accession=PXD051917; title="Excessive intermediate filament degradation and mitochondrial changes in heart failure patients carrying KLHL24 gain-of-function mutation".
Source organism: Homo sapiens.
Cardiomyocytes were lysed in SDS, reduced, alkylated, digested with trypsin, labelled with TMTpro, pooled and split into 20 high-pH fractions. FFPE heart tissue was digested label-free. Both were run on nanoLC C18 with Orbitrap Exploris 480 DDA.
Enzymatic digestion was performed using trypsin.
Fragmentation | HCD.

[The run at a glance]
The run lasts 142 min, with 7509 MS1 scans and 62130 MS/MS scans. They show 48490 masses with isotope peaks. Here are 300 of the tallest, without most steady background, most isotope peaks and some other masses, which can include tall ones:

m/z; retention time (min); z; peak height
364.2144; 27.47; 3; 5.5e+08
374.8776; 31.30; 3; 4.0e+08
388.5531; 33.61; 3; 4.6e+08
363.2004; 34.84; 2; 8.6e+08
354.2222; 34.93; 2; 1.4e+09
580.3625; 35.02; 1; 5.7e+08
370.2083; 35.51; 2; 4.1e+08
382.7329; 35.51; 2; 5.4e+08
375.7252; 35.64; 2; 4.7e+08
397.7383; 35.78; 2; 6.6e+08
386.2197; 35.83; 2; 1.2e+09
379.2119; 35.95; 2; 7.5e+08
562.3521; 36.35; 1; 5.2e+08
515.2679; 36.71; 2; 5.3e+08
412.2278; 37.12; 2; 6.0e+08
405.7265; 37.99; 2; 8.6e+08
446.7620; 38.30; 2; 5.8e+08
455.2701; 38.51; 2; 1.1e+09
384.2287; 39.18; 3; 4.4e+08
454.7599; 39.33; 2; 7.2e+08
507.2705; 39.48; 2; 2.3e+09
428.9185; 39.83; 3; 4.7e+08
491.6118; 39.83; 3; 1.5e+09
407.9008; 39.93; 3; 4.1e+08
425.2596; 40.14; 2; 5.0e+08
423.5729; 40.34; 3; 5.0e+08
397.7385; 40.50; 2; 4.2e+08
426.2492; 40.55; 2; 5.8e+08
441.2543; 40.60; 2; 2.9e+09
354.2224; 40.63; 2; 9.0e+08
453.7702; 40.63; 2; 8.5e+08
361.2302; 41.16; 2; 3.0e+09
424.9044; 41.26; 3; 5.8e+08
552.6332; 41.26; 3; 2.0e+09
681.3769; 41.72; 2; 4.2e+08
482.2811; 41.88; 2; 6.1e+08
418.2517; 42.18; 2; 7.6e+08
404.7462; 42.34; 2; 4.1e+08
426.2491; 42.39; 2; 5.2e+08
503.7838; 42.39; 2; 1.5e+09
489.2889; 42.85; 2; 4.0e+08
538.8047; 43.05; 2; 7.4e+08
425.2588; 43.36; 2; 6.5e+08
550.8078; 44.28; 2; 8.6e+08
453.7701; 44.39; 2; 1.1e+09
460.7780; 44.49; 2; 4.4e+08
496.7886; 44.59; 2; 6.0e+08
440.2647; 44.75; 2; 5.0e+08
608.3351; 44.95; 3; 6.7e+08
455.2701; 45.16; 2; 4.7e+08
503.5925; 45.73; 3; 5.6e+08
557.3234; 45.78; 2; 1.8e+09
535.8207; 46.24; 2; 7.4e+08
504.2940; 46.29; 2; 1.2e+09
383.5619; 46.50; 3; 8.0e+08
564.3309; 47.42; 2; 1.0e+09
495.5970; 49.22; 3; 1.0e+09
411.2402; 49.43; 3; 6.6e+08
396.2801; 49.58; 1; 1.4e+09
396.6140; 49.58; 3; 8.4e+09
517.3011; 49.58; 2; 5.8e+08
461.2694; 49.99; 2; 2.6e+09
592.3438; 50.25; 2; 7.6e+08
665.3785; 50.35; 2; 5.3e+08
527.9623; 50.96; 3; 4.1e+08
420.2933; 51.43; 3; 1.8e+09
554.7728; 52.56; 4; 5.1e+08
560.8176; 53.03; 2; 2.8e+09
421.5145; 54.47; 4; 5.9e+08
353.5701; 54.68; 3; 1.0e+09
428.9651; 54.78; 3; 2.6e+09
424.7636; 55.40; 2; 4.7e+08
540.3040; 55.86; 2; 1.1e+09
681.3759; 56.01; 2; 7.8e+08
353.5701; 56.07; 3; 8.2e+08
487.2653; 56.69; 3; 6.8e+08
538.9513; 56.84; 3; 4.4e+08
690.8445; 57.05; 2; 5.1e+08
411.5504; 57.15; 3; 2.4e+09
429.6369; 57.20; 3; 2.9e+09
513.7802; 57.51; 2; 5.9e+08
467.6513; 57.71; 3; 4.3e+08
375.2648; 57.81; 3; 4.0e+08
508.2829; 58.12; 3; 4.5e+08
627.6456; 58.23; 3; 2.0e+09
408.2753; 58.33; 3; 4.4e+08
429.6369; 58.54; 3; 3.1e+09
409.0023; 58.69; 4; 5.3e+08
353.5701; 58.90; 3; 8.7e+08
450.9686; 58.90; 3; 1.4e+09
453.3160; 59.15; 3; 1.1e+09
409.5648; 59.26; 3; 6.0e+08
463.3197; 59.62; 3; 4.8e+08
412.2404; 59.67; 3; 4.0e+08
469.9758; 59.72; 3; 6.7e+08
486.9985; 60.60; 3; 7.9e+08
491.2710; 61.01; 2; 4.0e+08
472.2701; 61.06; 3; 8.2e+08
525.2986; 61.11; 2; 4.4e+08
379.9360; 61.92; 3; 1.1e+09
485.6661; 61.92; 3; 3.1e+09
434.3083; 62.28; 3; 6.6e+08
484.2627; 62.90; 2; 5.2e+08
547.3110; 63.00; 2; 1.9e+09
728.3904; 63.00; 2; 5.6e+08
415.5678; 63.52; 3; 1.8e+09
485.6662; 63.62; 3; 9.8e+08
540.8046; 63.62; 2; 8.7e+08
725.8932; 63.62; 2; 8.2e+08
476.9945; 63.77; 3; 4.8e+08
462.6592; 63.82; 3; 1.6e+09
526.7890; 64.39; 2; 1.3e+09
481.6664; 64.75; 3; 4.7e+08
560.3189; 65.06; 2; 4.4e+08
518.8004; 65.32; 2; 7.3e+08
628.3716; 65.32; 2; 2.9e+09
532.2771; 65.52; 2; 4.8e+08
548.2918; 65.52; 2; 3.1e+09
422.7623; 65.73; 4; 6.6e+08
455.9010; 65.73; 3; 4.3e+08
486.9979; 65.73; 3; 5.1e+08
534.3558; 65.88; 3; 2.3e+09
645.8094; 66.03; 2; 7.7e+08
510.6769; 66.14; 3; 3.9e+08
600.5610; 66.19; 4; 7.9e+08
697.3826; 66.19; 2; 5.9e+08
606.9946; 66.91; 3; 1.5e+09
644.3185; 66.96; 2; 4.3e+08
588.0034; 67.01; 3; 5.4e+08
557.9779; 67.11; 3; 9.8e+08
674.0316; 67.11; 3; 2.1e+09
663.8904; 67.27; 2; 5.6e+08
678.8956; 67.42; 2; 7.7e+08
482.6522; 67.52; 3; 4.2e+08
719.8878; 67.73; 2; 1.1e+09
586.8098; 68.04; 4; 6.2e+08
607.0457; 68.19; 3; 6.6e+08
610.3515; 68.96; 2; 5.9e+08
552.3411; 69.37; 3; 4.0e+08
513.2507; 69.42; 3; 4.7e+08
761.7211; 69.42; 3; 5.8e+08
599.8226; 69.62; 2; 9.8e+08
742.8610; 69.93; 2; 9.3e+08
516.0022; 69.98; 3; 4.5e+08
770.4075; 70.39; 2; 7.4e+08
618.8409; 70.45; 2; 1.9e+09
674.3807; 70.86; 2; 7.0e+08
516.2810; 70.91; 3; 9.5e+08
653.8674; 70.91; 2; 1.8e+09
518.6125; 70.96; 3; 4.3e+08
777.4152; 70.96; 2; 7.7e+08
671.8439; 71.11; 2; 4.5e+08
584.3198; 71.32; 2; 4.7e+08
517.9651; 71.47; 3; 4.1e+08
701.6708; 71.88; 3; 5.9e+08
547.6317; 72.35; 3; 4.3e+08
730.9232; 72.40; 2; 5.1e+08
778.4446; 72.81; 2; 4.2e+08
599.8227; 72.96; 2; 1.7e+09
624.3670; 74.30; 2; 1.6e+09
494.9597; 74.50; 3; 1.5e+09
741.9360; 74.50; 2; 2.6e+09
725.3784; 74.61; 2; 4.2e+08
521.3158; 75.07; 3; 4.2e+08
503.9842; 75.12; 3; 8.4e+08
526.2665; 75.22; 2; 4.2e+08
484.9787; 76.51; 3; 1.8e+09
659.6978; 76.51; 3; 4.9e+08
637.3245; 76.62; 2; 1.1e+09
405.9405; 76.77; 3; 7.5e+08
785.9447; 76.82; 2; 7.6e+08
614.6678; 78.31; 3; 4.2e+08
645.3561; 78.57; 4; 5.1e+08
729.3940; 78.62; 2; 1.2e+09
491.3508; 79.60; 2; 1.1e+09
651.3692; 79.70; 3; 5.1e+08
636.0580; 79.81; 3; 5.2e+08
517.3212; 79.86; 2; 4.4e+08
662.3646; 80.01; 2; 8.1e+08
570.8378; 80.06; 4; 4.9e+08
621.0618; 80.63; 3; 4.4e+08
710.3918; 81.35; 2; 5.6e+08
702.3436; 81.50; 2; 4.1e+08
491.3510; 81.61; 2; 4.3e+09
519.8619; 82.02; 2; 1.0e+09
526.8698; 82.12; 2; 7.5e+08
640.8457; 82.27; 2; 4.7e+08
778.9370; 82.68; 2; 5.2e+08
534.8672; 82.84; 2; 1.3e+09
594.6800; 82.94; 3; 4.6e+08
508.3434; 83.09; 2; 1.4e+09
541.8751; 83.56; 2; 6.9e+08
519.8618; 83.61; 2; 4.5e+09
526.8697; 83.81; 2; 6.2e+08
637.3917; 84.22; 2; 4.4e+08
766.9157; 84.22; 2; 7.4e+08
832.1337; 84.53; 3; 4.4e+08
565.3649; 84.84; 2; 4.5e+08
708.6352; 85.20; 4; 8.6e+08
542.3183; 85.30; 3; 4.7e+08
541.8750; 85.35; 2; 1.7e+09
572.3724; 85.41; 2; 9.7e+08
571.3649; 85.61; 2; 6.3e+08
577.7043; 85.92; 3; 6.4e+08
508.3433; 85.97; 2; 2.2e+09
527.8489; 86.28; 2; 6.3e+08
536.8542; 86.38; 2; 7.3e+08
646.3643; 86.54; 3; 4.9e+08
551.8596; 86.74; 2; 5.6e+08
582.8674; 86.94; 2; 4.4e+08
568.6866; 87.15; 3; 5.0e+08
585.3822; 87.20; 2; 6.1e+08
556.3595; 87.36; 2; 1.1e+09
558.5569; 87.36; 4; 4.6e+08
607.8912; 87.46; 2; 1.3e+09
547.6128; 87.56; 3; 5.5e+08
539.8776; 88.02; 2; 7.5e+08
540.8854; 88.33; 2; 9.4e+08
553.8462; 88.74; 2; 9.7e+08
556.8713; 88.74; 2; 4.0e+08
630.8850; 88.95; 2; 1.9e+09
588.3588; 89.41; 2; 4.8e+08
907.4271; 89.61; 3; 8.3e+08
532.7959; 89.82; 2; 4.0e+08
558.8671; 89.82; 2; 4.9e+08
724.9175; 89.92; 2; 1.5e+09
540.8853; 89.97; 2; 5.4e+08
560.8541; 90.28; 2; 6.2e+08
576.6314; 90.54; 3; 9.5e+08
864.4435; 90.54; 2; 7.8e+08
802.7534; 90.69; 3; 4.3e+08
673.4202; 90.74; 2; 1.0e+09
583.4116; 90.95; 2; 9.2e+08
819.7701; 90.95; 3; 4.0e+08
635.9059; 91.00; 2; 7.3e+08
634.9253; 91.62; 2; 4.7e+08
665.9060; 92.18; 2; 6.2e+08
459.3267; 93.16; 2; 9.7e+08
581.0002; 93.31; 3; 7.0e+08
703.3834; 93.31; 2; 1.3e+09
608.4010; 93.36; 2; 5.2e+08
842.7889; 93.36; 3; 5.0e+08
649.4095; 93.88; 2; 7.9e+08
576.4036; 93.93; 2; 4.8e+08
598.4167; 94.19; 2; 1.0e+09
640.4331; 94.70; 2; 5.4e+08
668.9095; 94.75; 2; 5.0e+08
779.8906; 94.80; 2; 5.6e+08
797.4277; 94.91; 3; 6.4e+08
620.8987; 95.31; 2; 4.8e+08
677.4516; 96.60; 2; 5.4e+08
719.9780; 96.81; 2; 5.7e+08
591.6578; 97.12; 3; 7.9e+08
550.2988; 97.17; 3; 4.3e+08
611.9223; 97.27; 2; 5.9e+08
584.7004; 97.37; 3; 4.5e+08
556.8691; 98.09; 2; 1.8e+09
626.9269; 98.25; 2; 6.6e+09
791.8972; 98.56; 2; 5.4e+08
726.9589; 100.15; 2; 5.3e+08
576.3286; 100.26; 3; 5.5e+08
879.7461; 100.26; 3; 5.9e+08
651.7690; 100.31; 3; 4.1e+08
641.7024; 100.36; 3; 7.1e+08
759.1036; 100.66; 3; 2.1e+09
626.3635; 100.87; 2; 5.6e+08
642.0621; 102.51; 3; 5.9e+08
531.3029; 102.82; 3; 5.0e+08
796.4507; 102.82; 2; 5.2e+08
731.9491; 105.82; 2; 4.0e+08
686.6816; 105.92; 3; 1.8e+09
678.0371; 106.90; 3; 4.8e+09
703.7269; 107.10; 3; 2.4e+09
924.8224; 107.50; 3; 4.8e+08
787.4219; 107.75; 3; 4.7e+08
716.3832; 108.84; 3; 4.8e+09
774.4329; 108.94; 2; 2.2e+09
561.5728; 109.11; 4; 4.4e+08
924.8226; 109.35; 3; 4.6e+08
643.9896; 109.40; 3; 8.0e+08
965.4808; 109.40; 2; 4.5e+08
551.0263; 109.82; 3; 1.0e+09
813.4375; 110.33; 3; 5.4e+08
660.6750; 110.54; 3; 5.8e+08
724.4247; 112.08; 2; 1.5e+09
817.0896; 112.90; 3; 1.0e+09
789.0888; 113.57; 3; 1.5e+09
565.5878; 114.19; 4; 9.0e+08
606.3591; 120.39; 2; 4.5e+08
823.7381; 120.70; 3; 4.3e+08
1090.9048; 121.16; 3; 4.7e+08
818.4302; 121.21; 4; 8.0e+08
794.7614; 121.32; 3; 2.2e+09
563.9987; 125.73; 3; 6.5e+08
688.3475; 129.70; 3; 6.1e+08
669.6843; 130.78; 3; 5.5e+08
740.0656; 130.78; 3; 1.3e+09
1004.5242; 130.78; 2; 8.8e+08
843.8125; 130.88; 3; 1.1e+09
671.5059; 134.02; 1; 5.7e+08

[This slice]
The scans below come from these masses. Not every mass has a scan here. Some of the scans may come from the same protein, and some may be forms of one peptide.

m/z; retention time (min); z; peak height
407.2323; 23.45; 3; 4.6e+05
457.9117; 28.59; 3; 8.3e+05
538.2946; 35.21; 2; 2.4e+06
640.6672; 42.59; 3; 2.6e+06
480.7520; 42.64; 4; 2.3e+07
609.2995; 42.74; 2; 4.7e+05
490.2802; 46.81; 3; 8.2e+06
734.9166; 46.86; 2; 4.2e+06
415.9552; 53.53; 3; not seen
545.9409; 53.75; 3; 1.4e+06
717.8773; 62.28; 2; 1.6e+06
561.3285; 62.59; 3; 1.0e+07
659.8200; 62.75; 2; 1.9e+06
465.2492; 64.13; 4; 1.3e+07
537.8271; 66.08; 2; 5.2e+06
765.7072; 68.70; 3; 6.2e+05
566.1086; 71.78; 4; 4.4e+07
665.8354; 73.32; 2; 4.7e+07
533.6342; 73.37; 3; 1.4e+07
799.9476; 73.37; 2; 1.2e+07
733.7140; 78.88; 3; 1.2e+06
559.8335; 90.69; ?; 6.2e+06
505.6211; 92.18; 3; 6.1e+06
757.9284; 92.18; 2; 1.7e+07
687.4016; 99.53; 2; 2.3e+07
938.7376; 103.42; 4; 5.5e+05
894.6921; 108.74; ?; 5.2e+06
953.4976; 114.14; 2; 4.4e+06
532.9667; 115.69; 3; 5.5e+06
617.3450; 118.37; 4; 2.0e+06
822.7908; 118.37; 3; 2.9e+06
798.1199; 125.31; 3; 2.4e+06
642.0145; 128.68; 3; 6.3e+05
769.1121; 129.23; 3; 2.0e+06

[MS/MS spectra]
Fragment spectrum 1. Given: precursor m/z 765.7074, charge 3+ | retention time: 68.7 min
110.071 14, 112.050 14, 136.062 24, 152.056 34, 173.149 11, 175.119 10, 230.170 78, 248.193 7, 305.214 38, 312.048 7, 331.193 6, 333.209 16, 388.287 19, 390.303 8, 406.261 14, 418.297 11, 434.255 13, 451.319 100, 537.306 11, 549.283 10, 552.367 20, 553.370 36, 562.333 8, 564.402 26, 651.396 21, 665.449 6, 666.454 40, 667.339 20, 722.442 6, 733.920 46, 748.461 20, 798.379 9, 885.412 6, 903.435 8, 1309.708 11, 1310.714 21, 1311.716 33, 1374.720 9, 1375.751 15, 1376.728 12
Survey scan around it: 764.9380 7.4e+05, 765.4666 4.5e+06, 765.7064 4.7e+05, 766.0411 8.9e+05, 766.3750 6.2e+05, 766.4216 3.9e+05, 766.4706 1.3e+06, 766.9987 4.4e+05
Fragment ions: y1 at 451.319, whole tag at 305.214, y2 at 564.402, b3 at 667.339, b1 at 406.261, b4 at 798.379, b5 at 885.412
Best candidate: (tmtpro)-TTC(cam)MSSQGSDDEQIK(tmtpro)
Posterior probability: 0.90
From: Septin-10 (SEPTIN10, Q9P0V9)

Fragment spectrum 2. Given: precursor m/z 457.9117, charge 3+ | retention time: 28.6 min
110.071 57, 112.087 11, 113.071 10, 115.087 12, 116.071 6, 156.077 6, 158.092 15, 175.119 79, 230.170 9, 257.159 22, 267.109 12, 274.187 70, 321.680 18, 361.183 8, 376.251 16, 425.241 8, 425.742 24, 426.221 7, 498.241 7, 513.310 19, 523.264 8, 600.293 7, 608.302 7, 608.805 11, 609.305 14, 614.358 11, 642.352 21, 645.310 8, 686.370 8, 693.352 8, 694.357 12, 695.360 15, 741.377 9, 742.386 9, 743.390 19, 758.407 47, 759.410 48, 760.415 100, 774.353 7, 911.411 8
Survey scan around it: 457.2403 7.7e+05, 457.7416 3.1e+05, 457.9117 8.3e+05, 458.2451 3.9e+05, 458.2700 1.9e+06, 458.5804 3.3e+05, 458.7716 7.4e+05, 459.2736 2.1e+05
Fragment ions: y1 at 175.119, imm H at 110.071, y1-NH3 at 158.092, imm R-NH3 at 112.087, y7 at 911.411, y3 at 361.183, y5 at 645.310, y6 at 774.353, y4 at 498.241
Best candidate: (tmtpro)-RHEFHGER
Posterior probability: 0.99
From: Septin-10 (SEPTIN10, Q9P0V9)

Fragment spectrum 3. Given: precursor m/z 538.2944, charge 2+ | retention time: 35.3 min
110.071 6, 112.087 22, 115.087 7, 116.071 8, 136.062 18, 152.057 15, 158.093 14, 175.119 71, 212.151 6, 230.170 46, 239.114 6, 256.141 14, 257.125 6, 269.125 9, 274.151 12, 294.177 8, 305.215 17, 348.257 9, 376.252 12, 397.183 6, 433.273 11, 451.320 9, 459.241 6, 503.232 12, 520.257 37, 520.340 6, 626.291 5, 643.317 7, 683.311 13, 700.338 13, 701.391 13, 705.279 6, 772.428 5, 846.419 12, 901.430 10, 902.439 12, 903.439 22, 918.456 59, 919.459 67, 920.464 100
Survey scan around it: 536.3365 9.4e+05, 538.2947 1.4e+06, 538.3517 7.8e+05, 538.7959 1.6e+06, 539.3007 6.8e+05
Fragment ions: y1 at 175.119, imm R-NH3 at 112.087, whole tag at 305.215, y1-NH3 at 158.093, y8 at 700.338, b6 at 701.391, y8-NH3 at 683.311, b1 at 376.252, b2 at 433.273, internal-GPGG at 269.125, a1 at 348.257, y7 at 643.317, b7 at 772.428, y7-NH3 at 626.291
Best candidate: (tmtpro)-AGPGGGAER
Posterior probability: 0.99
From: Peroxisomal leader peptide-processing protease (TYSND1, Q2T9J0) (or a close relative)

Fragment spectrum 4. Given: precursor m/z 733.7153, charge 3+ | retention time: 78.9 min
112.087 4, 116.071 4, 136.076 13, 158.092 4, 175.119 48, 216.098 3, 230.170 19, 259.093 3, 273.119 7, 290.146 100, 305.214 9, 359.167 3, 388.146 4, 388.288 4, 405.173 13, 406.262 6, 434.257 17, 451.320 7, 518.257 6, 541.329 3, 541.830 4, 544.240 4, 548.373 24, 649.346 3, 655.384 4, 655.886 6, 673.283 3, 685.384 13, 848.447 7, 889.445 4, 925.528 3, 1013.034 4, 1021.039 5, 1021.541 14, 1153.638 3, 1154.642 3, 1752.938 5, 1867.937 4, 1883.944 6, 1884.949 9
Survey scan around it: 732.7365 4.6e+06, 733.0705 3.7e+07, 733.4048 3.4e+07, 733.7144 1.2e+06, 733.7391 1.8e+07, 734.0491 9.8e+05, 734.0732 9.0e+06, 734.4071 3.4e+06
Fragment ions: y2 at 548.373, b1 at 434.257, b4 at 685.384, imm Y at 136.076, whole tag at 305.214, b5 at 848.447, y1 at 451.320, a1 at 406.262, internal-PPGYE at 544.240, internal-PPGYEE at 673.283
Best candidate: (tmtpro)-EPPGYEEAMSQQPK(tmtpro)
Posterior probability: 0.90
From: Myocardin-related transcription factor A (MRTFA, Q969V6)

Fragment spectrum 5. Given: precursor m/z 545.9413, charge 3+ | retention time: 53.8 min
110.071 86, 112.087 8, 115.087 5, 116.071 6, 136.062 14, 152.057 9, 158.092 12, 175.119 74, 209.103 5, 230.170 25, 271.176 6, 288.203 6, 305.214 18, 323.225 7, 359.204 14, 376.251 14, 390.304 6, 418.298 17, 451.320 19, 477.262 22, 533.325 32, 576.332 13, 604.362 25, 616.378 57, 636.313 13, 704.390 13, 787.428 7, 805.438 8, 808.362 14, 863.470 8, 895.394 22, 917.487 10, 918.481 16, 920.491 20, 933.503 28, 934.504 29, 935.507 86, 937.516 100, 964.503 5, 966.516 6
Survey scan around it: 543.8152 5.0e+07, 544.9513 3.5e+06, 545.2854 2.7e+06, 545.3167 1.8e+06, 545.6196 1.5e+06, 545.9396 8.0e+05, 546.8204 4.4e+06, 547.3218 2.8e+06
Fragment ions: imm H at 110.071, y1 at 175.119, b2 at 533.325, b3 at 604.362, y8 at 895.394, whole tag at 305.214, b1 at 418.298, y3-H2O at 359.204, y7 at 808.362, y5 at 636.313, y1-NH3 at 158.092, imm R-NH3 at 112.087, a1 at 390.304
Best candidate: (tmtpro)-IDAHSGDVC(cam)TTR
Posterior probability: 0.99
From: Protocadherin-16 (DCHS1, Q96JQ0)
Probable second peptide in the scan: (tmtpro)-GDVQTIR, charge 2, m/z 546.82; its peaks: y2 at 288.203, b2 at 477.262, b3 at 576.332, y5 at 616.378, b4 at 704.390, b5 at 805.438

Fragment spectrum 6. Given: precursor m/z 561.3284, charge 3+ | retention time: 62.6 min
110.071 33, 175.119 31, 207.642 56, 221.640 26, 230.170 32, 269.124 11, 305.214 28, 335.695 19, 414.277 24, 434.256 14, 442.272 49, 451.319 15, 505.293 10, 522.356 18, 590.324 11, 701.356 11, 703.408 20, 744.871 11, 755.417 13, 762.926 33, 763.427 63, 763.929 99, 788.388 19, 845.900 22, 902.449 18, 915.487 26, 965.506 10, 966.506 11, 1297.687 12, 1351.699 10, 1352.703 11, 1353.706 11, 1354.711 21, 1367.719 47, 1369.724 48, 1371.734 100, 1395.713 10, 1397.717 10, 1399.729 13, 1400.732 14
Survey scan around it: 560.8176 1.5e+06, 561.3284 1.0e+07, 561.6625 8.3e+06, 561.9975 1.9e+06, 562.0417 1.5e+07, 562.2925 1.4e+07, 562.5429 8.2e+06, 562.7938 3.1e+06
Fragment ions: whole tag at 305.214, b5-NH3 at 902.449, y2 at 522.356, y1 at 451.319, b1 at 434.256, b2 at 505.293
Best candidate: (tmtpro)-EAERELQAK(tmtpro)
Posterior probability: 0.90
From: Septin-10 (SEPTIN10, Q9P0V9)

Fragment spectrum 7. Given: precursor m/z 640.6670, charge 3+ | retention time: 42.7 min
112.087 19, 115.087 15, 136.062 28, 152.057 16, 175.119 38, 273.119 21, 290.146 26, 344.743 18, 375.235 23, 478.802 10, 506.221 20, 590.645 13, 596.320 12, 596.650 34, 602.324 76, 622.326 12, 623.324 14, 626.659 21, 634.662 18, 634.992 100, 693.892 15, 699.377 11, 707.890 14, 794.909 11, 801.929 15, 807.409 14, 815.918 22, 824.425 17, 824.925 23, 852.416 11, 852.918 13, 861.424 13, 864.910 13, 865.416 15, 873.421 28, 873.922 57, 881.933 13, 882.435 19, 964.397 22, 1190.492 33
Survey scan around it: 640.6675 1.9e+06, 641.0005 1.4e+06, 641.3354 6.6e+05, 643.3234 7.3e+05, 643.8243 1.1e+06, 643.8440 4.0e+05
Fragment ions: precursor-NH3+++ at 634.992, y11 at 1190.492, y2 at 290.146, y9 at 964.397, y2-NH3 at 273.119, y4 at 506.221, imm R-NH3 at 112.087, precursor-H2O+++ at 634.662, b10++ at 707.890, b12-NH3++ at 807.409, b10-NH3++ at 699.377, b5++ at 478.802
Best candidate: (tmtpro)-LRRPEGASNESERD
Posterior probability: 0.90
From: Peroxisomal membrane protein PEX14 (PEX14, O75381)

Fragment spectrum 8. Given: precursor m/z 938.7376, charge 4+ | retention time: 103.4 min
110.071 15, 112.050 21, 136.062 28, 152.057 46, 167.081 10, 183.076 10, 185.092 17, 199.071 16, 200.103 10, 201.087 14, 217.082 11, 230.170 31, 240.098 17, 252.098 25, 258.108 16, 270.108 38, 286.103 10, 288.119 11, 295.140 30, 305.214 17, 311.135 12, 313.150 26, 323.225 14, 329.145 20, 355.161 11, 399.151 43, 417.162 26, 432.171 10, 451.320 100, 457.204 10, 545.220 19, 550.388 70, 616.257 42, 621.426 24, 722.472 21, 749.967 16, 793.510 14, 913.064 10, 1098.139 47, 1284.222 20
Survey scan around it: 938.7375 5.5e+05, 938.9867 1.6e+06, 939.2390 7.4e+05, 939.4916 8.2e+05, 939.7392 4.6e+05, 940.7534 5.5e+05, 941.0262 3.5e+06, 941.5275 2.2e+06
Fragment ions: y1 at 451.320, y2 at 550.388, y18++ at 1098.139, b4-H2O at 399.151, b6 at 616.257, b3-H2O at 270.108, internal-QPS-H2O at 295.140, b4 at 417.162, internal-QPS at 313.150, y3 at 621.426, y4 at 722.472, internal-EQA at 329.145, y22++ at 1284.222, b5 at 545.220, internal-PS at 185.092, internal-EQ-H2O at 240.098, whole tag at 305.214, internal-EQ at 258.108, y11++ at 749.967, internal-SE-H2O at 199.071, y5 at 793.510, b2 at 201.087, internal-EQA-H2O at 311.135, b3 at 288.119, internal-SE at 217.082, internal-EQP at 355.161, internal-PS-H2O at 167.081, internal-SSEQ at 432.171, internal-QAEQ at 457.204, y14++ at 913.064, internal-QA at 200.103, b2-H2O at 183.076
Best candidate: (ac)-ASSEQAEQPSQPSSTPGSENVLPREPLIATAVK(tmtpro)
Posterior probability: 0.90
From: Peroxisomal membrane protein PEX14 (PEX14, O75381)

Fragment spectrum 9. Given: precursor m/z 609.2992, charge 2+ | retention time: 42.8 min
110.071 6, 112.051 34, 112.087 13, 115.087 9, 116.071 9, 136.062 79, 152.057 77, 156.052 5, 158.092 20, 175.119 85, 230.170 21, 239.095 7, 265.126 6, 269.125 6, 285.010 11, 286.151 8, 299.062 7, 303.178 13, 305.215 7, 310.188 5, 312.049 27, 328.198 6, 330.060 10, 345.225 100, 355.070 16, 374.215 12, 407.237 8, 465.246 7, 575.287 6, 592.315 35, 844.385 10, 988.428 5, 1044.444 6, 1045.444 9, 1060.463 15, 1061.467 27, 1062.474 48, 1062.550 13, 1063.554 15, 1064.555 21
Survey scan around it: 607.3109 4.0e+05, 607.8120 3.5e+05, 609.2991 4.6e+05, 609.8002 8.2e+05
Fragment ions: y1 at 175.119, y1-NH3 at 158.092, y2 at 303.178, imm R-NH3 at 112.087, y3 at 374.215, b4 at 844.385, y2-NH3 at 286.151, whole tag at 305.215, b1 at 465.246
Best candidate: (tmtpro)-C(cam)YSEAQR
Posterior probability: 0.99
From: Low-density lipoprotein receptor-related protein 10 (LRP10, Q7Z4F1)

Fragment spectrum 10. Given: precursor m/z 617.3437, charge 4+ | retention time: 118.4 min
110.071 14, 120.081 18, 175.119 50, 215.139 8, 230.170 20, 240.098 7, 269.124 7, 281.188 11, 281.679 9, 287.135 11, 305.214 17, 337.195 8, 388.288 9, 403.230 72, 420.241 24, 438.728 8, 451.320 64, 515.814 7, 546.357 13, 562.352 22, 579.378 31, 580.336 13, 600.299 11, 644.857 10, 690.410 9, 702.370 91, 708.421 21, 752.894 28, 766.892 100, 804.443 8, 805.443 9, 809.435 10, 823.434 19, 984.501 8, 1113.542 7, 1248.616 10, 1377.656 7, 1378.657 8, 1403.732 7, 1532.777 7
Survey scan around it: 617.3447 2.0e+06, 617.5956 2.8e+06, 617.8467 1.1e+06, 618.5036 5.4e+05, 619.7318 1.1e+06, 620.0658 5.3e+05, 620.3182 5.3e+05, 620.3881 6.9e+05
Fragment ions: b10++ at 766.892, b9++ at 702.370, y1 at 451.320, y2 at 579.378, b1 at 420.241, y2-NH3 at 562.352, y3 at 708.421, b11++ at 823.434, whole tag at 305.214, b7++ at 580.336, b8++ at 644.857, y3-H2O at 690.410, y2-NH3++ at 281.679, b6++ at 515.814, b10 at 1532.777, b9 at 1403.732
Best candidate: (tmtpro)-DIRDLLEEDELLEQK(tmtpro)
Posterior probability: 0.99
From: Tyrosine-protein phosphatase non-receptor type 23 (PTPN23, Q9H3S7)

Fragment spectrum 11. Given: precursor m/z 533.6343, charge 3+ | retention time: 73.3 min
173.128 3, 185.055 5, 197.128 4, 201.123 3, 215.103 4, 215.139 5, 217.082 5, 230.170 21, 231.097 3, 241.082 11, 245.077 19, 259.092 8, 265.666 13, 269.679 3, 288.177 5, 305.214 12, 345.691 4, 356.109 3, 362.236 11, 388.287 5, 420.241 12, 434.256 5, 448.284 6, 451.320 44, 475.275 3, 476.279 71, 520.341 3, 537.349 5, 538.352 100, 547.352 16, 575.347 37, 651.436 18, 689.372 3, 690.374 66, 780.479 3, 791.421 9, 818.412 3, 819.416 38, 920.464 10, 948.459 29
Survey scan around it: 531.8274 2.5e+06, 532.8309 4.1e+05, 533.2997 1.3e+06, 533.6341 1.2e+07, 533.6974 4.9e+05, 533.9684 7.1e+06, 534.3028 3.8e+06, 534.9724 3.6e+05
Fragment ions: y2 at 538.352, b2 at 476.279, b4 at 690.374, y1 at 451.320, b5 at 819.416, b3 at 575.347, b6 at 948.459, internal-DE at 245.077, y3 at 651.436, a3 at 547.352, whole tag at 305.214, b1 at 362.236, internal-EE-H2O at 241.082, a6 at 920.464, a5 at 791.421, internal-EE at 259.092, a2 at 448.284, internal-DE-CO at 217.082, internal-VD at 215.103, internal-LS at 201.123, y2-H2O at 520.341, y4 at 780.479, y2++ at 269.679, internal-LS-CO at 173.128, internal-EE-CO at 231.097
Best candidate: (tmtpro)-GNVDEELSK(tmtpro)
Posterior probability: 0.99
From: Protein phosphatase inhibitor 2 (PPP1R2, P41236)

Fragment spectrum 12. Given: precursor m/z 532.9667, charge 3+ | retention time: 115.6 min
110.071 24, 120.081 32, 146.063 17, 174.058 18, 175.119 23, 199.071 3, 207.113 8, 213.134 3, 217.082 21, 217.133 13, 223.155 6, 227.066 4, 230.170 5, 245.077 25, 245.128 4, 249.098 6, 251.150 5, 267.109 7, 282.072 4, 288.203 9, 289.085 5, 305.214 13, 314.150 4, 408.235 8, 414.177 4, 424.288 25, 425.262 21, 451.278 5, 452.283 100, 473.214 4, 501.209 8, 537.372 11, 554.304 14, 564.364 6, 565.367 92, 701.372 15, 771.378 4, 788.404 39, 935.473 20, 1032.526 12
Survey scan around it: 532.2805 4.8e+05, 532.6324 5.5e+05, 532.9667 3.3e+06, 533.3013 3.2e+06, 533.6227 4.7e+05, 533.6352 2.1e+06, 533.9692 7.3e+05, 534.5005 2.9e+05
Fragment ions: b1 at 452.283, b2 at 565.367, y6 at 788.404, imm F at 120.081, a1 at 424.288, imm H at 110.071, y1 at 175.119, y3 at 425.262, y7 at 935.473, y5 at 701.372, y4 at 554.304, internal-PF-CO at 217.133, whole tag at 305.214, y8 at 1032.526, a2 at 537.372, y2 at 288.203, y3-NH3 at 408.235, internal-SFEH at 501.209, internal-EH at 267.109, internal-EH-H2O at 249.098, internal-HI-CO at 223.155, internal-HI at 251.150, internal-FEH at 414.177, y6-NH3 at 771.378, internal-PF at 245.128, y3++ at 213.134
Best candidate: (tmtpro)-FLPFSFEHIR
Posterior probability: 0.99
From: V-type proton ATPase 116 kDa subunit a 1 (ATP6V0A1, Q93050)

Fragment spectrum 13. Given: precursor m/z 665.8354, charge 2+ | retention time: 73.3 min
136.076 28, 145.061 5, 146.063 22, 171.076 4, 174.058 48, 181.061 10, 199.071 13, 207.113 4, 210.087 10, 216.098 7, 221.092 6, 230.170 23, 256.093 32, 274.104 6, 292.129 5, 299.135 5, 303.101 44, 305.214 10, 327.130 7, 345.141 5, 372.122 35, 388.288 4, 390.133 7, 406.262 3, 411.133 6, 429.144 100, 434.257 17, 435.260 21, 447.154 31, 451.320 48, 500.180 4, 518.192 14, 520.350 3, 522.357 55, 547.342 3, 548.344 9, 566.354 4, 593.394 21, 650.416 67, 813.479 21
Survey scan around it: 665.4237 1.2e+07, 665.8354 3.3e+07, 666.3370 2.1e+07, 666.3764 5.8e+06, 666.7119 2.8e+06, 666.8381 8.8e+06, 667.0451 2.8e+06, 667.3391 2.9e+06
Fragment ions: b4-H2O at 429.144, y4 at 650.416, y2 at 522.357, b1 at 174.058, y1 at 451.320, b2 at 303.101, b3-H2O at 372.122, internal-ESG-H2O at 256.093, b4 at 447.154, imm Y at 136.076, a1 at 146.063, y5 at 813.479, y3 at 593.394, b5 at 518.192, whole tag at 305.214, internal-SGA at 216.098, b3 at 390.133, internal-ESG at 274.104, internal-YG at 221.092, internal-ESGA at 345.141, internal-GAY at 292.129, internal-SG at 145.061, b5-H2O at 500.180
Best candidate: (ac)-MESGAYGAAK(tmtpro)
Posterior probability: 0.99
From: Synaptogyrin-2 (SYNGR2, O43760)

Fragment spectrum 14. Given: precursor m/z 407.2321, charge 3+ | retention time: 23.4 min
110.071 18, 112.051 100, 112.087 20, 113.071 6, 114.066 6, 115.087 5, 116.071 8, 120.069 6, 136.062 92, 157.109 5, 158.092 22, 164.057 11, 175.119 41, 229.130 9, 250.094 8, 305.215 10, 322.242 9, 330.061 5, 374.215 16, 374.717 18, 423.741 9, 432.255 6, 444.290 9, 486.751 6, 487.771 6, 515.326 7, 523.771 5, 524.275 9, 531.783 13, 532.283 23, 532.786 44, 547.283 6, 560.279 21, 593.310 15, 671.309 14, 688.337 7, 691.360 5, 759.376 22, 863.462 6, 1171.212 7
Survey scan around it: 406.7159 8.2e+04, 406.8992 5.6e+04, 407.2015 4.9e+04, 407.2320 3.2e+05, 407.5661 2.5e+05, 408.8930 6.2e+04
Fragment ions: y1 at 175.119, y1-NH3 at 158.092, y7 at 759.376, y5 at 560.279, imm R-NH3 at 112.087, y3 at 374.215, y6-NH3 at 671.309, whole tag at 305.215, b5++ at 423.741, y2-NH3 at 229.130, y6 at 688.337, b2-NH3 at 515.326, b6++ at 487.771, y1-H2O at 157.109
Best candidate: (tmtpro)-RAQGEQAR
Posterior probability: 0.99
From: Zinc finger protein RFP (TRIM27, P14373)

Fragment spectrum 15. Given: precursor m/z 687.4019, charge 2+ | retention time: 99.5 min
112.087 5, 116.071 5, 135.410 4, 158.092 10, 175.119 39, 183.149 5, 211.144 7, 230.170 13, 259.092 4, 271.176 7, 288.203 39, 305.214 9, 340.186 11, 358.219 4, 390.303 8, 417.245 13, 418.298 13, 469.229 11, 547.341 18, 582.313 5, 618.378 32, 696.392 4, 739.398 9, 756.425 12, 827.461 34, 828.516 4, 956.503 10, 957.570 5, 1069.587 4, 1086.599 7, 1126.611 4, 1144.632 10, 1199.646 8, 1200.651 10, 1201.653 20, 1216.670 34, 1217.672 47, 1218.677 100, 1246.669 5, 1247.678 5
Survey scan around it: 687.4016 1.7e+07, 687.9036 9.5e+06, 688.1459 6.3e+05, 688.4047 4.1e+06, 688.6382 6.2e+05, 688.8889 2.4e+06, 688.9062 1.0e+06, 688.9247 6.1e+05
Fragment ions: y1 at 175.119, y2 at 288.203, y7 at 827.461, b3 at 618.378, b2 at 547.341, y3 at 417.245, b1 at 418.298, y6 at 756.425, internal-PLE at 340.186, internal-PLEE at 469.229, y8 at 956.503, y1-NH3 at 158.092, whole tag at 305.214, y6-NH3 at 739.398, a1 at 390.303, b7 at 1086.599, y2-NH3 at 271.176, internal-PL at 211.144, internal-PL-CO at 183.149, internal-PLEEL at 582.313, imm R-NH3 at 112.087, b5 at 828.516, internal-EE at 259.092
Best candidate: (tmtpro)-LEAPLEELR
Posterior probability: 0.99
From: 26S proteasome non-ATPase regulatory subunit 5 (PSMD5, Q16401)

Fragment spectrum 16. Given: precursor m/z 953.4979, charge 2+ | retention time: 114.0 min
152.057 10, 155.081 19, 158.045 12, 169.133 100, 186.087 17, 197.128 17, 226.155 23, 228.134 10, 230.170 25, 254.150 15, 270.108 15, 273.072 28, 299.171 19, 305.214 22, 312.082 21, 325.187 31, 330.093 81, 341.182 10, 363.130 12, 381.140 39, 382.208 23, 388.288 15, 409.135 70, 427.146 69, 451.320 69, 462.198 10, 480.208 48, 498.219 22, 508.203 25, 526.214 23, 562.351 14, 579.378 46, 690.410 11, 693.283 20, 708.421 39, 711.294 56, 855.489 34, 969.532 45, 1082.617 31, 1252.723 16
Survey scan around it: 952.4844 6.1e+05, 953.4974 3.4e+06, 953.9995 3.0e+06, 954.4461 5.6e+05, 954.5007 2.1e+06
Fragment ions: none made
Best candidate: not identified

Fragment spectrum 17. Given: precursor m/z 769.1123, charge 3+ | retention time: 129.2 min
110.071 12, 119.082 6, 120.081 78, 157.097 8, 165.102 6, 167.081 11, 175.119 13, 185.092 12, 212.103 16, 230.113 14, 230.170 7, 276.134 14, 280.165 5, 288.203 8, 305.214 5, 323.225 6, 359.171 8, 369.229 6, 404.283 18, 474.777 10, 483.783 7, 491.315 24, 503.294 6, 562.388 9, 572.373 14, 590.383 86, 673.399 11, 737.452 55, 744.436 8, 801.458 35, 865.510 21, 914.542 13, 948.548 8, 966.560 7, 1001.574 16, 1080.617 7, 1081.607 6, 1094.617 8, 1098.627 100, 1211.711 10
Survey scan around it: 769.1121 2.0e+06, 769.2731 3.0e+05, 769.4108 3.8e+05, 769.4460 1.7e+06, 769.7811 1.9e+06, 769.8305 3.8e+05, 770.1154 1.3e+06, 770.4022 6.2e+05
Fragment ions: y11 at 1098.627, b3 at 590.383, imm F at 120.081, b4 at 737.452, y8 at 801.458, b2 at 491.315, b5 at 865.510, b1 at 404.283, y10 at 1001.574, internal-QT-H2O at 212.103, internal-QT at 230.113, b3-H2O at 572.373, internal-FQ at 276.134, y1 at 175.119, y9 at 914.542, internal-PS at 185.092, y6 at 673.399, internal-PS-H2O at 167.081, y12 at 1211.711, a3 at 562.388, b6-H2O at 948.548, y7 at 744.436, internal-PS-CO at 157.097, b7 at 1094.617, y11-H2O at 1080.617, b6 at 966.560, y11-NH3 at 1081.607, y4 at 503.294, whole tag at 305.214
Best candidate: (tmtpro)-VSVFQTQLPSLGAGLLQSR
Posterior probability: 0.99
From: Protein transport protein Sec24B (SEC24B, O95487)

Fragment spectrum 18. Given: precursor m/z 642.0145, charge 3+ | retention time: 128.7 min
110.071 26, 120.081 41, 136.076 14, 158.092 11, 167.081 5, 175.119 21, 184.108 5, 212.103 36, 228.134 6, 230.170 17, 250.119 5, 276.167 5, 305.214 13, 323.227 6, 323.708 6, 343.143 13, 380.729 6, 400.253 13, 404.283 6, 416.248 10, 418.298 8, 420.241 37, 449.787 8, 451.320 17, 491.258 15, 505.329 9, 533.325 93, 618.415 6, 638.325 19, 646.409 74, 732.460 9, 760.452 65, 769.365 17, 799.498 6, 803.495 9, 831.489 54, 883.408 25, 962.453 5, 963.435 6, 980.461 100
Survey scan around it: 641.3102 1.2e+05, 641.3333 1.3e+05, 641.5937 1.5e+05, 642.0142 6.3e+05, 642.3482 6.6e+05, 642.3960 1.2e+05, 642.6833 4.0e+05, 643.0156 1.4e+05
Fragment ions: y8 at 980.461, b2 at 533.325, b3 at 646.409, b4 at 760.452, b5 at 831.489, imm F at 120.081, b1 at 420.241, internal-PN at 212.103, y7 at 883.408, y1 at 175.119, y5 at 638.325, y6 at 769.365, y4 at 491.258, internal-PNM at 343.143, whole tag at 305.214, y1-NH3 at 158.092, a2 at 505.329, a5 at 803.495, a4 at 732.460, internal-LN at 228.134, y8-NH3 at 963.435, a3 at 618.415, internal-PN-CO at 184.108, y2 at 276.167, y8-H2O at 962.453
Best candidate: (tmtpro)-DLLNALPNMFTNTR
Posterior probability: 0.99
From: Protein transport protein Sec24B (SEC24B, O95487)

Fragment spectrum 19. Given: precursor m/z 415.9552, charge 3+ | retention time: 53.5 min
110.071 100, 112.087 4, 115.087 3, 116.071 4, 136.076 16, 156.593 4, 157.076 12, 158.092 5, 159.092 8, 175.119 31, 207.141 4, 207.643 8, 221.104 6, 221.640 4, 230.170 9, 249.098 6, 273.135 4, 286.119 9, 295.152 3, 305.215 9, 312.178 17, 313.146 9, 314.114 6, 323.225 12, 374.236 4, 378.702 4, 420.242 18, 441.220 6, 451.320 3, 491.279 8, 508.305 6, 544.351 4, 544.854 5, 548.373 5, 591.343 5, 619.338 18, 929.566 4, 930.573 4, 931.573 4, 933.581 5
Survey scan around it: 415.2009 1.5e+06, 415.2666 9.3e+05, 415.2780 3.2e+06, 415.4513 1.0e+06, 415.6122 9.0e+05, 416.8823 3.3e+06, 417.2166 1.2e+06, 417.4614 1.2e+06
Fragment ions: none made
Best candidate: not identified

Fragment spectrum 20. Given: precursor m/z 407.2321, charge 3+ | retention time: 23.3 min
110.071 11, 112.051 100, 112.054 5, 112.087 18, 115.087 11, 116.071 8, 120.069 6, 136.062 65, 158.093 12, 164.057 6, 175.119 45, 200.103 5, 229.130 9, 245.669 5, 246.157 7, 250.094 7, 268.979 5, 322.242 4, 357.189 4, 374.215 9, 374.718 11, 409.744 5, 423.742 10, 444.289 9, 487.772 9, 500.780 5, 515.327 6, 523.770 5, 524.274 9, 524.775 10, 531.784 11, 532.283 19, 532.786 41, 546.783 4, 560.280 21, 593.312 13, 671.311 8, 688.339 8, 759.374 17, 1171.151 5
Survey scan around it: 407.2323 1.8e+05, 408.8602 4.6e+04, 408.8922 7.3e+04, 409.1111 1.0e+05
Same precursor as scan 14 and at about the same time. The peaks in common include scan 14's b5++, b6++, y1, y3, y5, y6 and y7.
Fragment ions: y1 at 175.119, y5 at 560.280, imm R-NH3 at 112.087, y7 at 759.374, y1-NH3 at 158.093, b5++ at 423.742, y3 at 374.215, b6++ at 487.772, y2-NH3 at 229.130, y6-NH3 at 671.311, y6 at 688.339, y2 at 246.157, b2-NH3 at 515.327, y3-NH3 at 357.189
Best candidate: (tmtpro)-RAQGEQAR
Posterior probability: 0.99
From: Zinc finger protein RFP (TRIM27, P14373)

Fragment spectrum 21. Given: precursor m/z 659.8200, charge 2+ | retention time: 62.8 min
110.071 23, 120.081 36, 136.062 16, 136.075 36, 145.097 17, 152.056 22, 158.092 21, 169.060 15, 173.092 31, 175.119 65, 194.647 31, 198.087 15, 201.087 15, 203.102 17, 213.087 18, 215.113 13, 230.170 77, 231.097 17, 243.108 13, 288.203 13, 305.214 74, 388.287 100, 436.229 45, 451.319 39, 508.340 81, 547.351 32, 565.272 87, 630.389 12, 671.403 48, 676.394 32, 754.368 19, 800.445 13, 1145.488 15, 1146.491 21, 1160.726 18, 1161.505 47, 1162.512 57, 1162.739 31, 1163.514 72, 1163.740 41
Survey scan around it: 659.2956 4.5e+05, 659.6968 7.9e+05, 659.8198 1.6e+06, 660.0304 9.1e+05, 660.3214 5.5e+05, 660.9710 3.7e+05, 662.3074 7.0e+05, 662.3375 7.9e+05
Fragment ions: y5 at 565.272, whole tag at 305.214, y1 at 175.119, y4 at 436.229, imm F at 120.081, imm Y at 136.075, y1-NH3 at 158.092, b4 at 754.368, y2-NH3 at 215.113
Best candidate: (tmtpro)-GNYDEGFGR
Posterior probability: 0.90
From: LIM domain-containing protein 2 (LIMD2, Q9BT23)

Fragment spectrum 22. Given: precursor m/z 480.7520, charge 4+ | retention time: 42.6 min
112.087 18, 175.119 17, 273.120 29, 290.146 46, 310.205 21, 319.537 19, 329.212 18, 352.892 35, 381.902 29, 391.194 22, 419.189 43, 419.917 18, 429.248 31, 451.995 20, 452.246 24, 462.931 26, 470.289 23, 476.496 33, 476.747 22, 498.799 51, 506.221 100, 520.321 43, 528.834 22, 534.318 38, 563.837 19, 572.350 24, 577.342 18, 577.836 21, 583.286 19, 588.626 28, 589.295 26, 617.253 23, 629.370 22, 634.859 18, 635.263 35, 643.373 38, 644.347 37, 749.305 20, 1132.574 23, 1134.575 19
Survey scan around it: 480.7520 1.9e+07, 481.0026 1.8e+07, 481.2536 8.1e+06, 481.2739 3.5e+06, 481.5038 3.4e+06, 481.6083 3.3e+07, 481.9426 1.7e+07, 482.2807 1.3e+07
Fragment ions: y4 at 506.221, b6-NH3++ at 498.799, y2 at 290.146, y3 at 419.189, b9++ at 643.373, b7-NH3++ at 534.318, y5 at 635.263, precursor-NH3++++ at 476.496, b9+++ at 429.248, y2-NH3 at 273.120, b5-NH3++ at 470.289, y5-H2O at 617.253, precursor-NH3++++ iso1 at 476.747, b8-NH3++ at 577.836, y6 at 749.305, b5+++ at 319.537, b9-NH3++ at 634.859, b8-H2O++ at 577.342, imm R-NH3 at 112.087
Best candidate: (tmtpro)-LRRPEGASNESERD
Posterior probability: 0.90
From: Peroxisomal membrane protein PEX14 (PEX14, O75381)

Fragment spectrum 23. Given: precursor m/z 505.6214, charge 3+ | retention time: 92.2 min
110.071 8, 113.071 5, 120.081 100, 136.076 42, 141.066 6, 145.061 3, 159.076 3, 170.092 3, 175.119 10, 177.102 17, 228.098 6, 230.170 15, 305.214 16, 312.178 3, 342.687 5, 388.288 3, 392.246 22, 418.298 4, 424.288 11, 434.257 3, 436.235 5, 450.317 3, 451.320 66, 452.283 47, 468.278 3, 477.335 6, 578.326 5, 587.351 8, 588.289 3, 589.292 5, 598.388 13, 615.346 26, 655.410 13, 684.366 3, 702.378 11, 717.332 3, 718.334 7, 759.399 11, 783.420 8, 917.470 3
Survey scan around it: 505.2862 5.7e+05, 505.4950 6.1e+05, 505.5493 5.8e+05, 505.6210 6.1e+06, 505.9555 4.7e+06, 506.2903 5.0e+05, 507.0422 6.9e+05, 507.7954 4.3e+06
Fragment ions: imm F at 120.081, y1 at 451.320, b1 at 452.283, imm Y at 136.076, b2 at 615.346, whole tag at 305.214, y3 at 655.410, y2 at 598.388, b3 at 702.378, b4 at 759.399, a1 at 424.288, a2 at 587.351, internal-GT-H2O at 141.066, internal-SG at 145.061, internal-GT at 159.076, b6 at 917.470, b3-H2O at 684.366
Best candidate: (tmtpro)-FYSGTGFK(tmtpro)
Posterior probability: 0.99
From: V-type proton ATPase 116 kDa subunit a 1 (ATP6V0A1, Q93050)

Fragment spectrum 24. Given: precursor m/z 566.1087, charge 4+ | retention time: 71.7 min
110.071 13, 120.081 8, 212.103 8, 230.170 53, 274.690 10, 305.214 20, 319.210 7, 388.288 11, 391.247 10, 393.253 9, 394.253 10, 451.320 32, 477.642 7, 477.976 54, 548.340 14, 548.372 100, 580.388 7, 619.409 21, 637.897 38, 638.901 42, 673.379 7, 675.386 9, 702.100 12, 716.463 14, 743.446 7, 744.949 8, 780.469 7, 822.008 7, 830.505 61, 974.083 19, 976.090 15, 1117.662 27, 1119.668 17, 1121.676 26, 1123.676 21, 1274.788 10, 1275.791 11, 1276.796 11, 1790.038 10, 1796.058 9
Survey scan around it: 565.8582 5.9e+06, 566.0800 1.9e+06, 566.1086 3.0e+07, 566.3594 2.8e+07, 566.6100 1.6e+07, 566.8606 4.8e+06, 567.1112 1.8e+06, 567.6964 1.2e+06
Fragment ions: y2 at 548.372, y5 at 830.505, b4+++ at 477.976, y1 at 451.320, y3 at 619.409, whole tag at 305.214, b6+++ at 548.340, b4++ at 716.463, y2++ at 274.690, internal-PN at 212.103, imm F at 120.081, b6++ at 822.008
Best candidate: (tmtpro)-K(tmtpro)FK(tmtpro)DPNAPK(tmtpro)
Posterior probability: 0.99
From: High mobility group protein B1 (HMGB1, P09429) (or a close relative)

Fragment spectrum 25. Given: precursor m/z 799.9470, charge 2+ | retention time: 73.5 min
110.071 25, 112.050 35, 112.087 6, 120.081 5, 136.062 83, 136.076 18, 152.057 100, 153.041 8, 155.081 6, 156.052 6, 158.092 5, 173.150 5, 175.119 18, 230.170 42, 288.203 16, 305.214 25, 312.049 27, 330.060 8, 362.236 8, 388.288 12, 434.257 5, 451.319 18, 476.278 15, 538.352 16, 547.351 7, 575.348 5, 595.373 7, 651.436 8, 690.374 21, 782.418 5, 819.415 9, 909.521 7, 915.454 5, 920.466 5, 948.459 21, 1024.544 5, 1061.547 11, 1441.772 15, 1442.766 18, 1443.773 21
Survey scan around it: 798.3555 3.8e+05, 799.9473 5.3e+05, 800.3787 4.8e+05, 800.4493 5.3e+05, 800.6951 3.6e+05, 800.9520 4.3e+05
Same neutral mass as scan 11, at another charge and at about the same time. Recurring here: scan 11's b2, b3, b4, b5, b6, y1, y2 and y3.
Fragment ions: whole tag at 305.214, b6 at 948.459, b4 at 690.374, y1 at 451.319, y2 at 538.352, b2 at 476.278, b7 at 1061.547, b5 at 819.415, y3 at 651.436, b1 at 362.236, a3 at 547.351, y5 at 909.521, y6 at 1024.544, b3 at 575.348, a6 at 920.466
Best candidate: (tmtpro)-GNVDEELSK(tmtpro)
Posterior probability: 0.99
From: Protein phosphatase inhibitor 2 (PPP1R2, P41236)

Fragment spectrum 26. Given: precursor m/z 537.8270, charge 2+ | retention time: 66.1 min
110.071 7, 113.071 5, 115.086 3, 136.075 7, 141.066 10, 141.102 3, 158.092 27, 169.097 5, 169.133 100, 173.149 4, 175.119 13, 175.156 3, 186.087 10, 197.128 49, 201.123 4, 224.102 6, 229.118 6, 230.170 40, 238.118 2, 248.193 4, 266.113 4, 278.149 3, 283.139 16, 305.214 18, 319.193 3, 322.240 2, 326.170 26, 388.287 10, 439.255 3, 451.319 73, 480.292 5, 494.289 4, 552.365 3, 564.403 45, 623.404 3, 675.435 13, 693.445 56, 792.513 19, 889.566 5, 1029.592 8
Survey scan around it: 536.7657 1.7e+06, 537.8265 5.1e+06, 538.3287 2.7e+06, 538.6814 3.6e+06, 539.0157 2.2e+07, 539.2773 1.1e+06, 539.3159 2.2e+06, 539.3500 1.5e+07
Fragment ions: internal-PV-CO at 169.133, y1 at 451.319, y3 at 693.445, internal-PV at 197.128, y2 at 564.403, a2 at 158.092, internal-PVE at 326.170, y4 at 792.513, whole tag at 305.214, b3 at 283.139, y3-H2O at 675.435, b2 at 186.087, internal-VE at 229.118, y5 at 889.566, internal-AP at 169.097, b3-NH3 at 266.113, internal-VE-CO at 201.123, internal-AP-CO at 141.102, internal-PVEL at 439.255
Best candidate: NAPVELK(tmtpro)
Posterior probability: 0.99
From: 26S proteasome non-ATPase regulatory subunit 5 (PSMD5, Q16401)

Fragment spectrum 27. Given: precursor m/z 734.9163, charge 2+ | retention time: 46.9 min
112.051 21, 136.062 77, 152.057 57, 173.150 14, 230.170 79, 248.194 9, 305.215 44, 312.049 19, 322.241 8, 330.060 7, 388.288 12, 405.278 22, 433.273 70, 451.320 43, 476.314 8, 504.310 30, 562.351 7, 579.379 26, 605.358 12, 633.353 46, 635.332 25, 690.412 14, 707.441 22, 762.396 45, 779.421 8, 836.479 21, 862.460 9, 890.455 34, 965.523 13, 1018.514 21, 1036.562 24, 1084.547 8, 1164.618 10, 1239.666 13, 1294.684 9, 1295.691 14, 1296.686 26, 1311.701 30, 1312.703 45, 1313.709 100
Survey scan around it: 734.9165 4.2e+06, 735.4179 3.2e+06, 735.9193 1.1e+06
Fragment ions: b1 at 433.273, b3 at 633.353, b4 at 762.396, whole tag at 305.215, y1 at 451.320, b5 at 890.455, b2 at 504.310, y2 at 579.379, y6 at 1036.562, y3 at 707.441, a1 at 405.278, b6 at 1018.514, y4 at 836.479, y3-NH3 at 690.412, y5 at 965.523, a3 at 605.358, a5 at 862.460, a2 at 476.314, y2-NH3 at 562.351
Best candidate: (tmtpro)-QAEEQQK(tmtpro)
Posterior probability: 0.99
From: Tyrosine-protein phosphatase non-receptor type 23 (PTPN23, Q9H3S7) (or a close relative)

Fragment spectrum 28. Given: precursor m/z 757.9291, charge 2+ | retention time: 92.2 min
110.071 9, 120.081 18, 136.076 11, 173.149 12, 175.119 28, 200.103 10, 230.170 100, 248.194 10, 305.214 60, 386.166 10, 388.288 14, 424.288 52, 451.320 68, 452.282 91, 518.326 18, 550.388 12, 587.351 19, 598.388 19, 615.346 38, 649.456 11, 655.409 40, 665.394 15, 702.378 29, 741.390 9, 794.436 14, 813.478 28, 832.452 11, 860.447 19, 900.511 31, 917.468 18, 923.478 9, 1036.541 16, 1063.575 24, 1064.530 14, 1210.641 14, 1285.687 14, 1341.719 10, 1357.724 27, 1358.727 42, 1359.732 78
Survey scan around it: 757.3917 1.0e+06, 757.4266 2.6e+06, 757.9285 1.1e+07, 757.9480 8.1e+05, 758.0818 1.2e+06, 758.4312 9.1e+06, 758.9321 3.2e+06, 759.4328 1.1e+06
Same neutral mass as scan 23, in a different charge state and at about the same time. Shared peaks include scan 23's b1, b2, b3, b6, y1, y2 and y3.
Fragment ions: b1 at 452.282, y1 at 451.320, whole tag at 305.214, a1 at 424.288, y3 at 655.409, b2 at 615.346, y6 at 900.511, b3 at 702.378, y5 at 813.478, y7 at 1063.575, b5 at 860.447, y2 at 598.388, a2 at 587.351, b6 at 917.468, imm F at 120.081, a7 at 1036.541, b7 at 1064.530, imm Y at 136.076, a5 at 832.452, b4-H2O at 741.390
Best candidate: (tmtpro)-FYSGTGFK(tmtpro)
Posterior probability: 0.99
From: V-type proton ATPase 116 kDa subunit a 1 (ATP6V0A1, Q93050)

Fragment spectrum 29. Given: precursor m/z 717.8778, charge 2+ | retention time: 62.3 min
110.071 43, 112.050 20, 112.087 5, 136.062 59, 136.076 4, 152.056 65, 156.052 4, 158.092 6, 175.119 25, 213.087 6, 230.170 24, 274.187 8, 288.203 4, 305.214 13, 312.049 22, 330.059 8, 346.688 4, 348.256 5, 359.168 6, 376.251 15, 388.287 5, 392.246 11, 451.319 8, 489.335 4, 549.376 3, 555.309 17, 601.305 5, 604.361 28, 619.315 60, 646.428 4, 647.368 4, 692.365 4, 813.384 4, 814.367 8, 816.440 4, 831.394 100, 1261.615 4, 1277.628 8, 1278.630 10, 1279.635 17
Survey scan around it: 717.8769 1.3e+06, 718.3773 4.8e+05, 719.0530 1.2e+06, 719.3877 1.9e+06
Fragment ions: y8 at 831.394, y6 at 619.315, b3 at 604.361, y1 at 175.119, b1 at 376.251, whole tag at 305.214, y8-NH3 at 814.367, y3-NH3 at 359.168, y1-NH3 at 158.092, internal-DP at 213.087, a1 at 348.256, imm R-NH3 at 112.087, y6-H2O at 601.305, b5 at 816.440, y8-H2O at 813.384, b2 at 489.335
Best candidate: (tmtpro)-ALDPDSGVNSR
Posterior probability: 0.99
From: Protocadherin-16 (DCHS1, Q96JQ0)

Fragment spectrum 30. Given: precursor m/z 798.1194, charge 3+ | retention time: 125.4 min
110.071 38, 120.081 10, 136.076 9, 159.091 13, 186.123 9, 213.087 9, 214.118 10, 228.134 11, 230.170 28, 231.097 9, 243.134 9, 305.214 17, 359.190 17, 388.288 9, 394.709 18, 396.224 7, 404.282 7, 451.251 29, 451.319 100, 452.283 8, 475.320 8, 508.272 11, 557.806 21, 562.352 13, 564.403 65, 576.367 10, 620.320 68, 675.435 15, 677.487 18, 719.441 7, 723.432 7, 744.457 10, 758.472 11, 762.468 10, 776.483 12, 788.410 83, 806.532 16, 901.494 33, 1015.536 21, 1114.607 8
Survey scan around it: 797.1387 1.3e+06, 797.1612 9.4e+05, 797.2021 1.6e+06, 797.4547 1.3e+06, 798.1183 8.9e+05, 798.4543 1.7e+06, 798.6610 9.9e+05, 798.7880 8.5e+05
Fragment ions: y1 at 451.319, b5 at 788.410, b3 at 620.320, y2 at 564.403, b6 at 901.494, b7 at 1015.536, y3 at 677.487, whole tag at 305.214, y4 at 806.532, internal-LN at 228.134, internal-NV at 214.118, internal-ET at 231.097, internal-DP at 213.087, internal-NV-CO at 186.123, internal-EI at 243.134, b8 at 1114.607, internal-PALN at 396.224
Best candidate: (tmtpro)-EADPALNVETEIEILK(tmtpro)
Posterior probability: 0.99
From: Serine/threonine-protein kinase Chk2 (CHEK2, O96017)

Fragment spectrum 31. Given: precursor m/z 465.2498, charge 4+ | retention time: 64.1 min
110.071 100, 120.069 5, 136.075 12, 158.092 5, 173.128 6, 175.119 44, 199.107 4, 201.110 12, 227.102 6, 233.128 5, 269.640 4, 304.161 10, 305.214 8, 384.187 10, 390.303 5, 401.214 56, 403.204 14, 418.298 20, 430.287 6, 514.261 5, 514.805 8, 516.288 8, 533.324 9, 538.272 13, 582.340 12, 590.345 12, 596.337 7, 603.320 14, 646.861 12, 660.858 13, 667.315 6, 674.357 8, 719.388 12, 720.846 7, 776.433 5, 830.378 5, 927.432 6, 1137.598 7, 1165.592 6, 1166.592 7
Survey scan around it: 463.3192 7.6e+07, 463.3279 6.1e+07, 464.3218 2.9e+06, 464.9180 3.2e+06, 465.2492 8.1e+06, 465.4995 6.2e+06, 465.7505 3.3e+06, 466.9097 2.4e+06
Fragment ions: imm H at 110.071, y3 at 401.214, y1 at 175.119, b1 at 418.298, b8++ at 660.858, y4 at 538.272, imm Y at 136.075, y3++ at 201.110, y2 at 304.161, y3-NH3 at 384.187, b6++ at 514.805, whole tag at 305.214, b7++ at 596.337, y11++ at 720.846, y7 at 927.432, y5 at 667.315, internal-PE at 227.102, a1 at 390.303, y1-NH3 at 158.092, y6 at 830.378, internal-IERD at 514.261, y4++ at 269.640, internal-PE-CO at 199.107
Best candidate: (tmtpro)-LIERDPYEHPER
Posterior probability: 0.99
From: Tyrosine-protein phosphatase non-receptor type 23 (PTPN23, Q9H3S7)
Probable second peptide in the scan: (tmtpro)-LDGEASINNR, charge 3, m/z 464.92; its peaks: y3 at 403.204, y4 at 516.288, b2 at 533.324, b3 at 590.345, y5 at 603.320, y6 at 674.357, b4 at 719.388

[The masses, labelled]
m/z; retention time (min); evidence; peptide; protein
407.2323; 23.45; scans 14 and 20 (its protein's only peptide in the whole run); (tmtpro)-RAQGEQAR; TRIM27 (rests on one peptide)
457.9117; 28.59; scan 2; (tmtpro)-RHEFHGER; SEPTIN10
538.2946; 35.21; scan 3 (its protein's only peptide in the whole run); (tmtpro)-AGPGGGAER; TYSND1 (or a close relative) (rests on one peptide)
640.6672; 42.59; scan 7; (tmtpro)-LRRPEGASNESERD; PEX14
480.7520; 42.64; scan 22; (tmtpro)-LRRPEGASNESERD; PEX14
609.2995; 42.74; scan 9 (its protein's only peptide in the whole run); (tmtpro)-C(cam)YSEAQR; LRP10 (rests on one peptide)
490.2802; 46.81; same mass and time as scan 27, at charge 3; (tmtpro)-QAEEQQK(tmtpro); PTPN23 (or a close relative)
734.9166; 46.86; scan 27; (tmtpro)-QAEEQQK(tmtpro); PTPN23 (or a close relative)
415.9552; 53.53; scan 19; unlabelled; -
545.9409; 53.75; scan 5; (tmtpro)-IDAHSGDVC(cam)TTR; DCHS1
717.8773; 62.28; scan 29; (tmtpro)-ALDPDSGVNSR; DCHS1
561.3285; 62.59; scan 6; (tmtpro)-EAERELQAK(tmtpro); SEPTIN10
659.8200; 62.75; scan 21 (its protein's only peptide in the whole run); (tmtpro)-GNYDEGFGR; LIMD2 (rests on one peptide)
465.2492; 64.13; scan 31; (tmtpro)-LIERDPYEHPER; PTPN23
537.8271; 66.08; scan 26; NAPVELK(tmtpro); PSMD5
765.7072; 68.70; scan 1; (tmtpro)-TTC(cam)MSSQGSDDEQIK(tmtpro); SEPTIN10
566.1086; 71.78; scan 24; (tmtpro)-K(tmtpro)FK(tmtpro)DPNAPK(tmtpro); HMGB1 (or a close relative)
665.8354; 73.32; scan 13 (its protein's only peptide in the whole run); (ac)-MESGAYGAAK(tmtpro); SYNGR2 (rests on one peptide)
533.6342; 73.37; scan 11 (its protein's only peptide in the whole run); (tmtpro)-GNVDEELSK(tmtpro); PPP1R2 (rests on one peptide)
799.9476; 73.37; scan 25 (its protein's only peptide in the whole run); (tmtpro)-GNVDEELSK(tmtpro); PPP1R2 (rests on one peptide)
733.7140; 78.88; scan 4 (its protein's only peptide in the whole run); (tmtpro)-EPPGYEEAMSQQPK(tmtpro); MRTFA (rests on one peptide)
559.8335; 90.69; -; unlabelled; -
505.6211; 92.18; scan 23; (tmtpro)-FYSGTGFK(tmtpro); ATP6V0A1
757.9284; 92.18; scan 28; (tmtpro)-FYSGTGFK(tmtpro); ATP6V0A1
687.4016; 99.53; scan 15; (tmtpro)-LEAPLEELR; PSMD5
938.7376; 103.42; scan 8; (ac)-ASSEQAEQPSQPSSTPGSENVLPREPLIATAVK(tmtpro); PEX14
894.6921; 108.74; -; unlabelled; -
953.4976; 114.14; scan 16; unlabelled; -
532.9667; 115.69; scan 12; (tmtpro)-FLPFSFEHIR; ATP6V0A1
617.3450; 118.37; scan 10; (tmtpro)-DIRDLLEEDELLEQK(tmtpro); PTPN23
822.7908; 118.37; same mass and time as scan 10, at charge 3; (tmtpro)-DIRDLLEEDELLEQK(tmtpro); PTPN23
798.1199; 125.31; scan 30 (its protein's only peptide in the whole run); (tmtpro)-EADPALNVETEIEILK(tmtpro); CHEK2 (rests on one peptide)
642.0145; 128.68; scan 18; (tmtpro)-DLLNALPNMFTNTR; SEC24B
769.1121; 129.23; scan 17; (tmtpro)-VSVFQTQLPSLGAGLLQSR; SEC24B

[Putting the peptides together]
- Scans 1, 2 and 6: 3 peptides of Septin-10 (SEPTIN10, Q9P0V9). These scans cover residues 20-34, 352-359 and 383-391 of its 454 residues.
- Scans 5 and 29: 2 peptides of Protocadherin-16 (DCHS1, Q96JQ0). These scans cover residues 631-642 and 918-928 of its 3298 residues.
- Scans 7, 8 and 22: 2 peptides of Peroxisomal membrane protein PEX14 (PEX14, O75381). These scans cover residues 2-34 and 364-377 of its 377 residues.
- Scans 10, 27 and 31: 3 peptides of Tyrosine-protein phosphatase non-receptor type 23 (PTPN23, Q9H3S7). These scans cover residues 259-265, 458-472 and 1159-1170 of its 1636 residues. 1 of the peptides could also come from a close relative.
- Scans 12, 23 and 28: 2 peptides of V-type proton ATPase 116 kDa subunit a 1 (ATP6V0A1, Q93050). These scans cover residues 814-831 of its 837 residues.
- Scans 15 and 26: 2 peptides of 26S proteasome non-ATPase regulatory subunit 5 (PSMD5, Q16401). These scans cover residues 15-23 and 352-358 of its 504 residues.
- Scans 17 and 18: 2 peptides of Protein transport protein Sec24B (SEC24B, O95487). These scans cover residues 771-784 and 808-826 of its 1268 residues.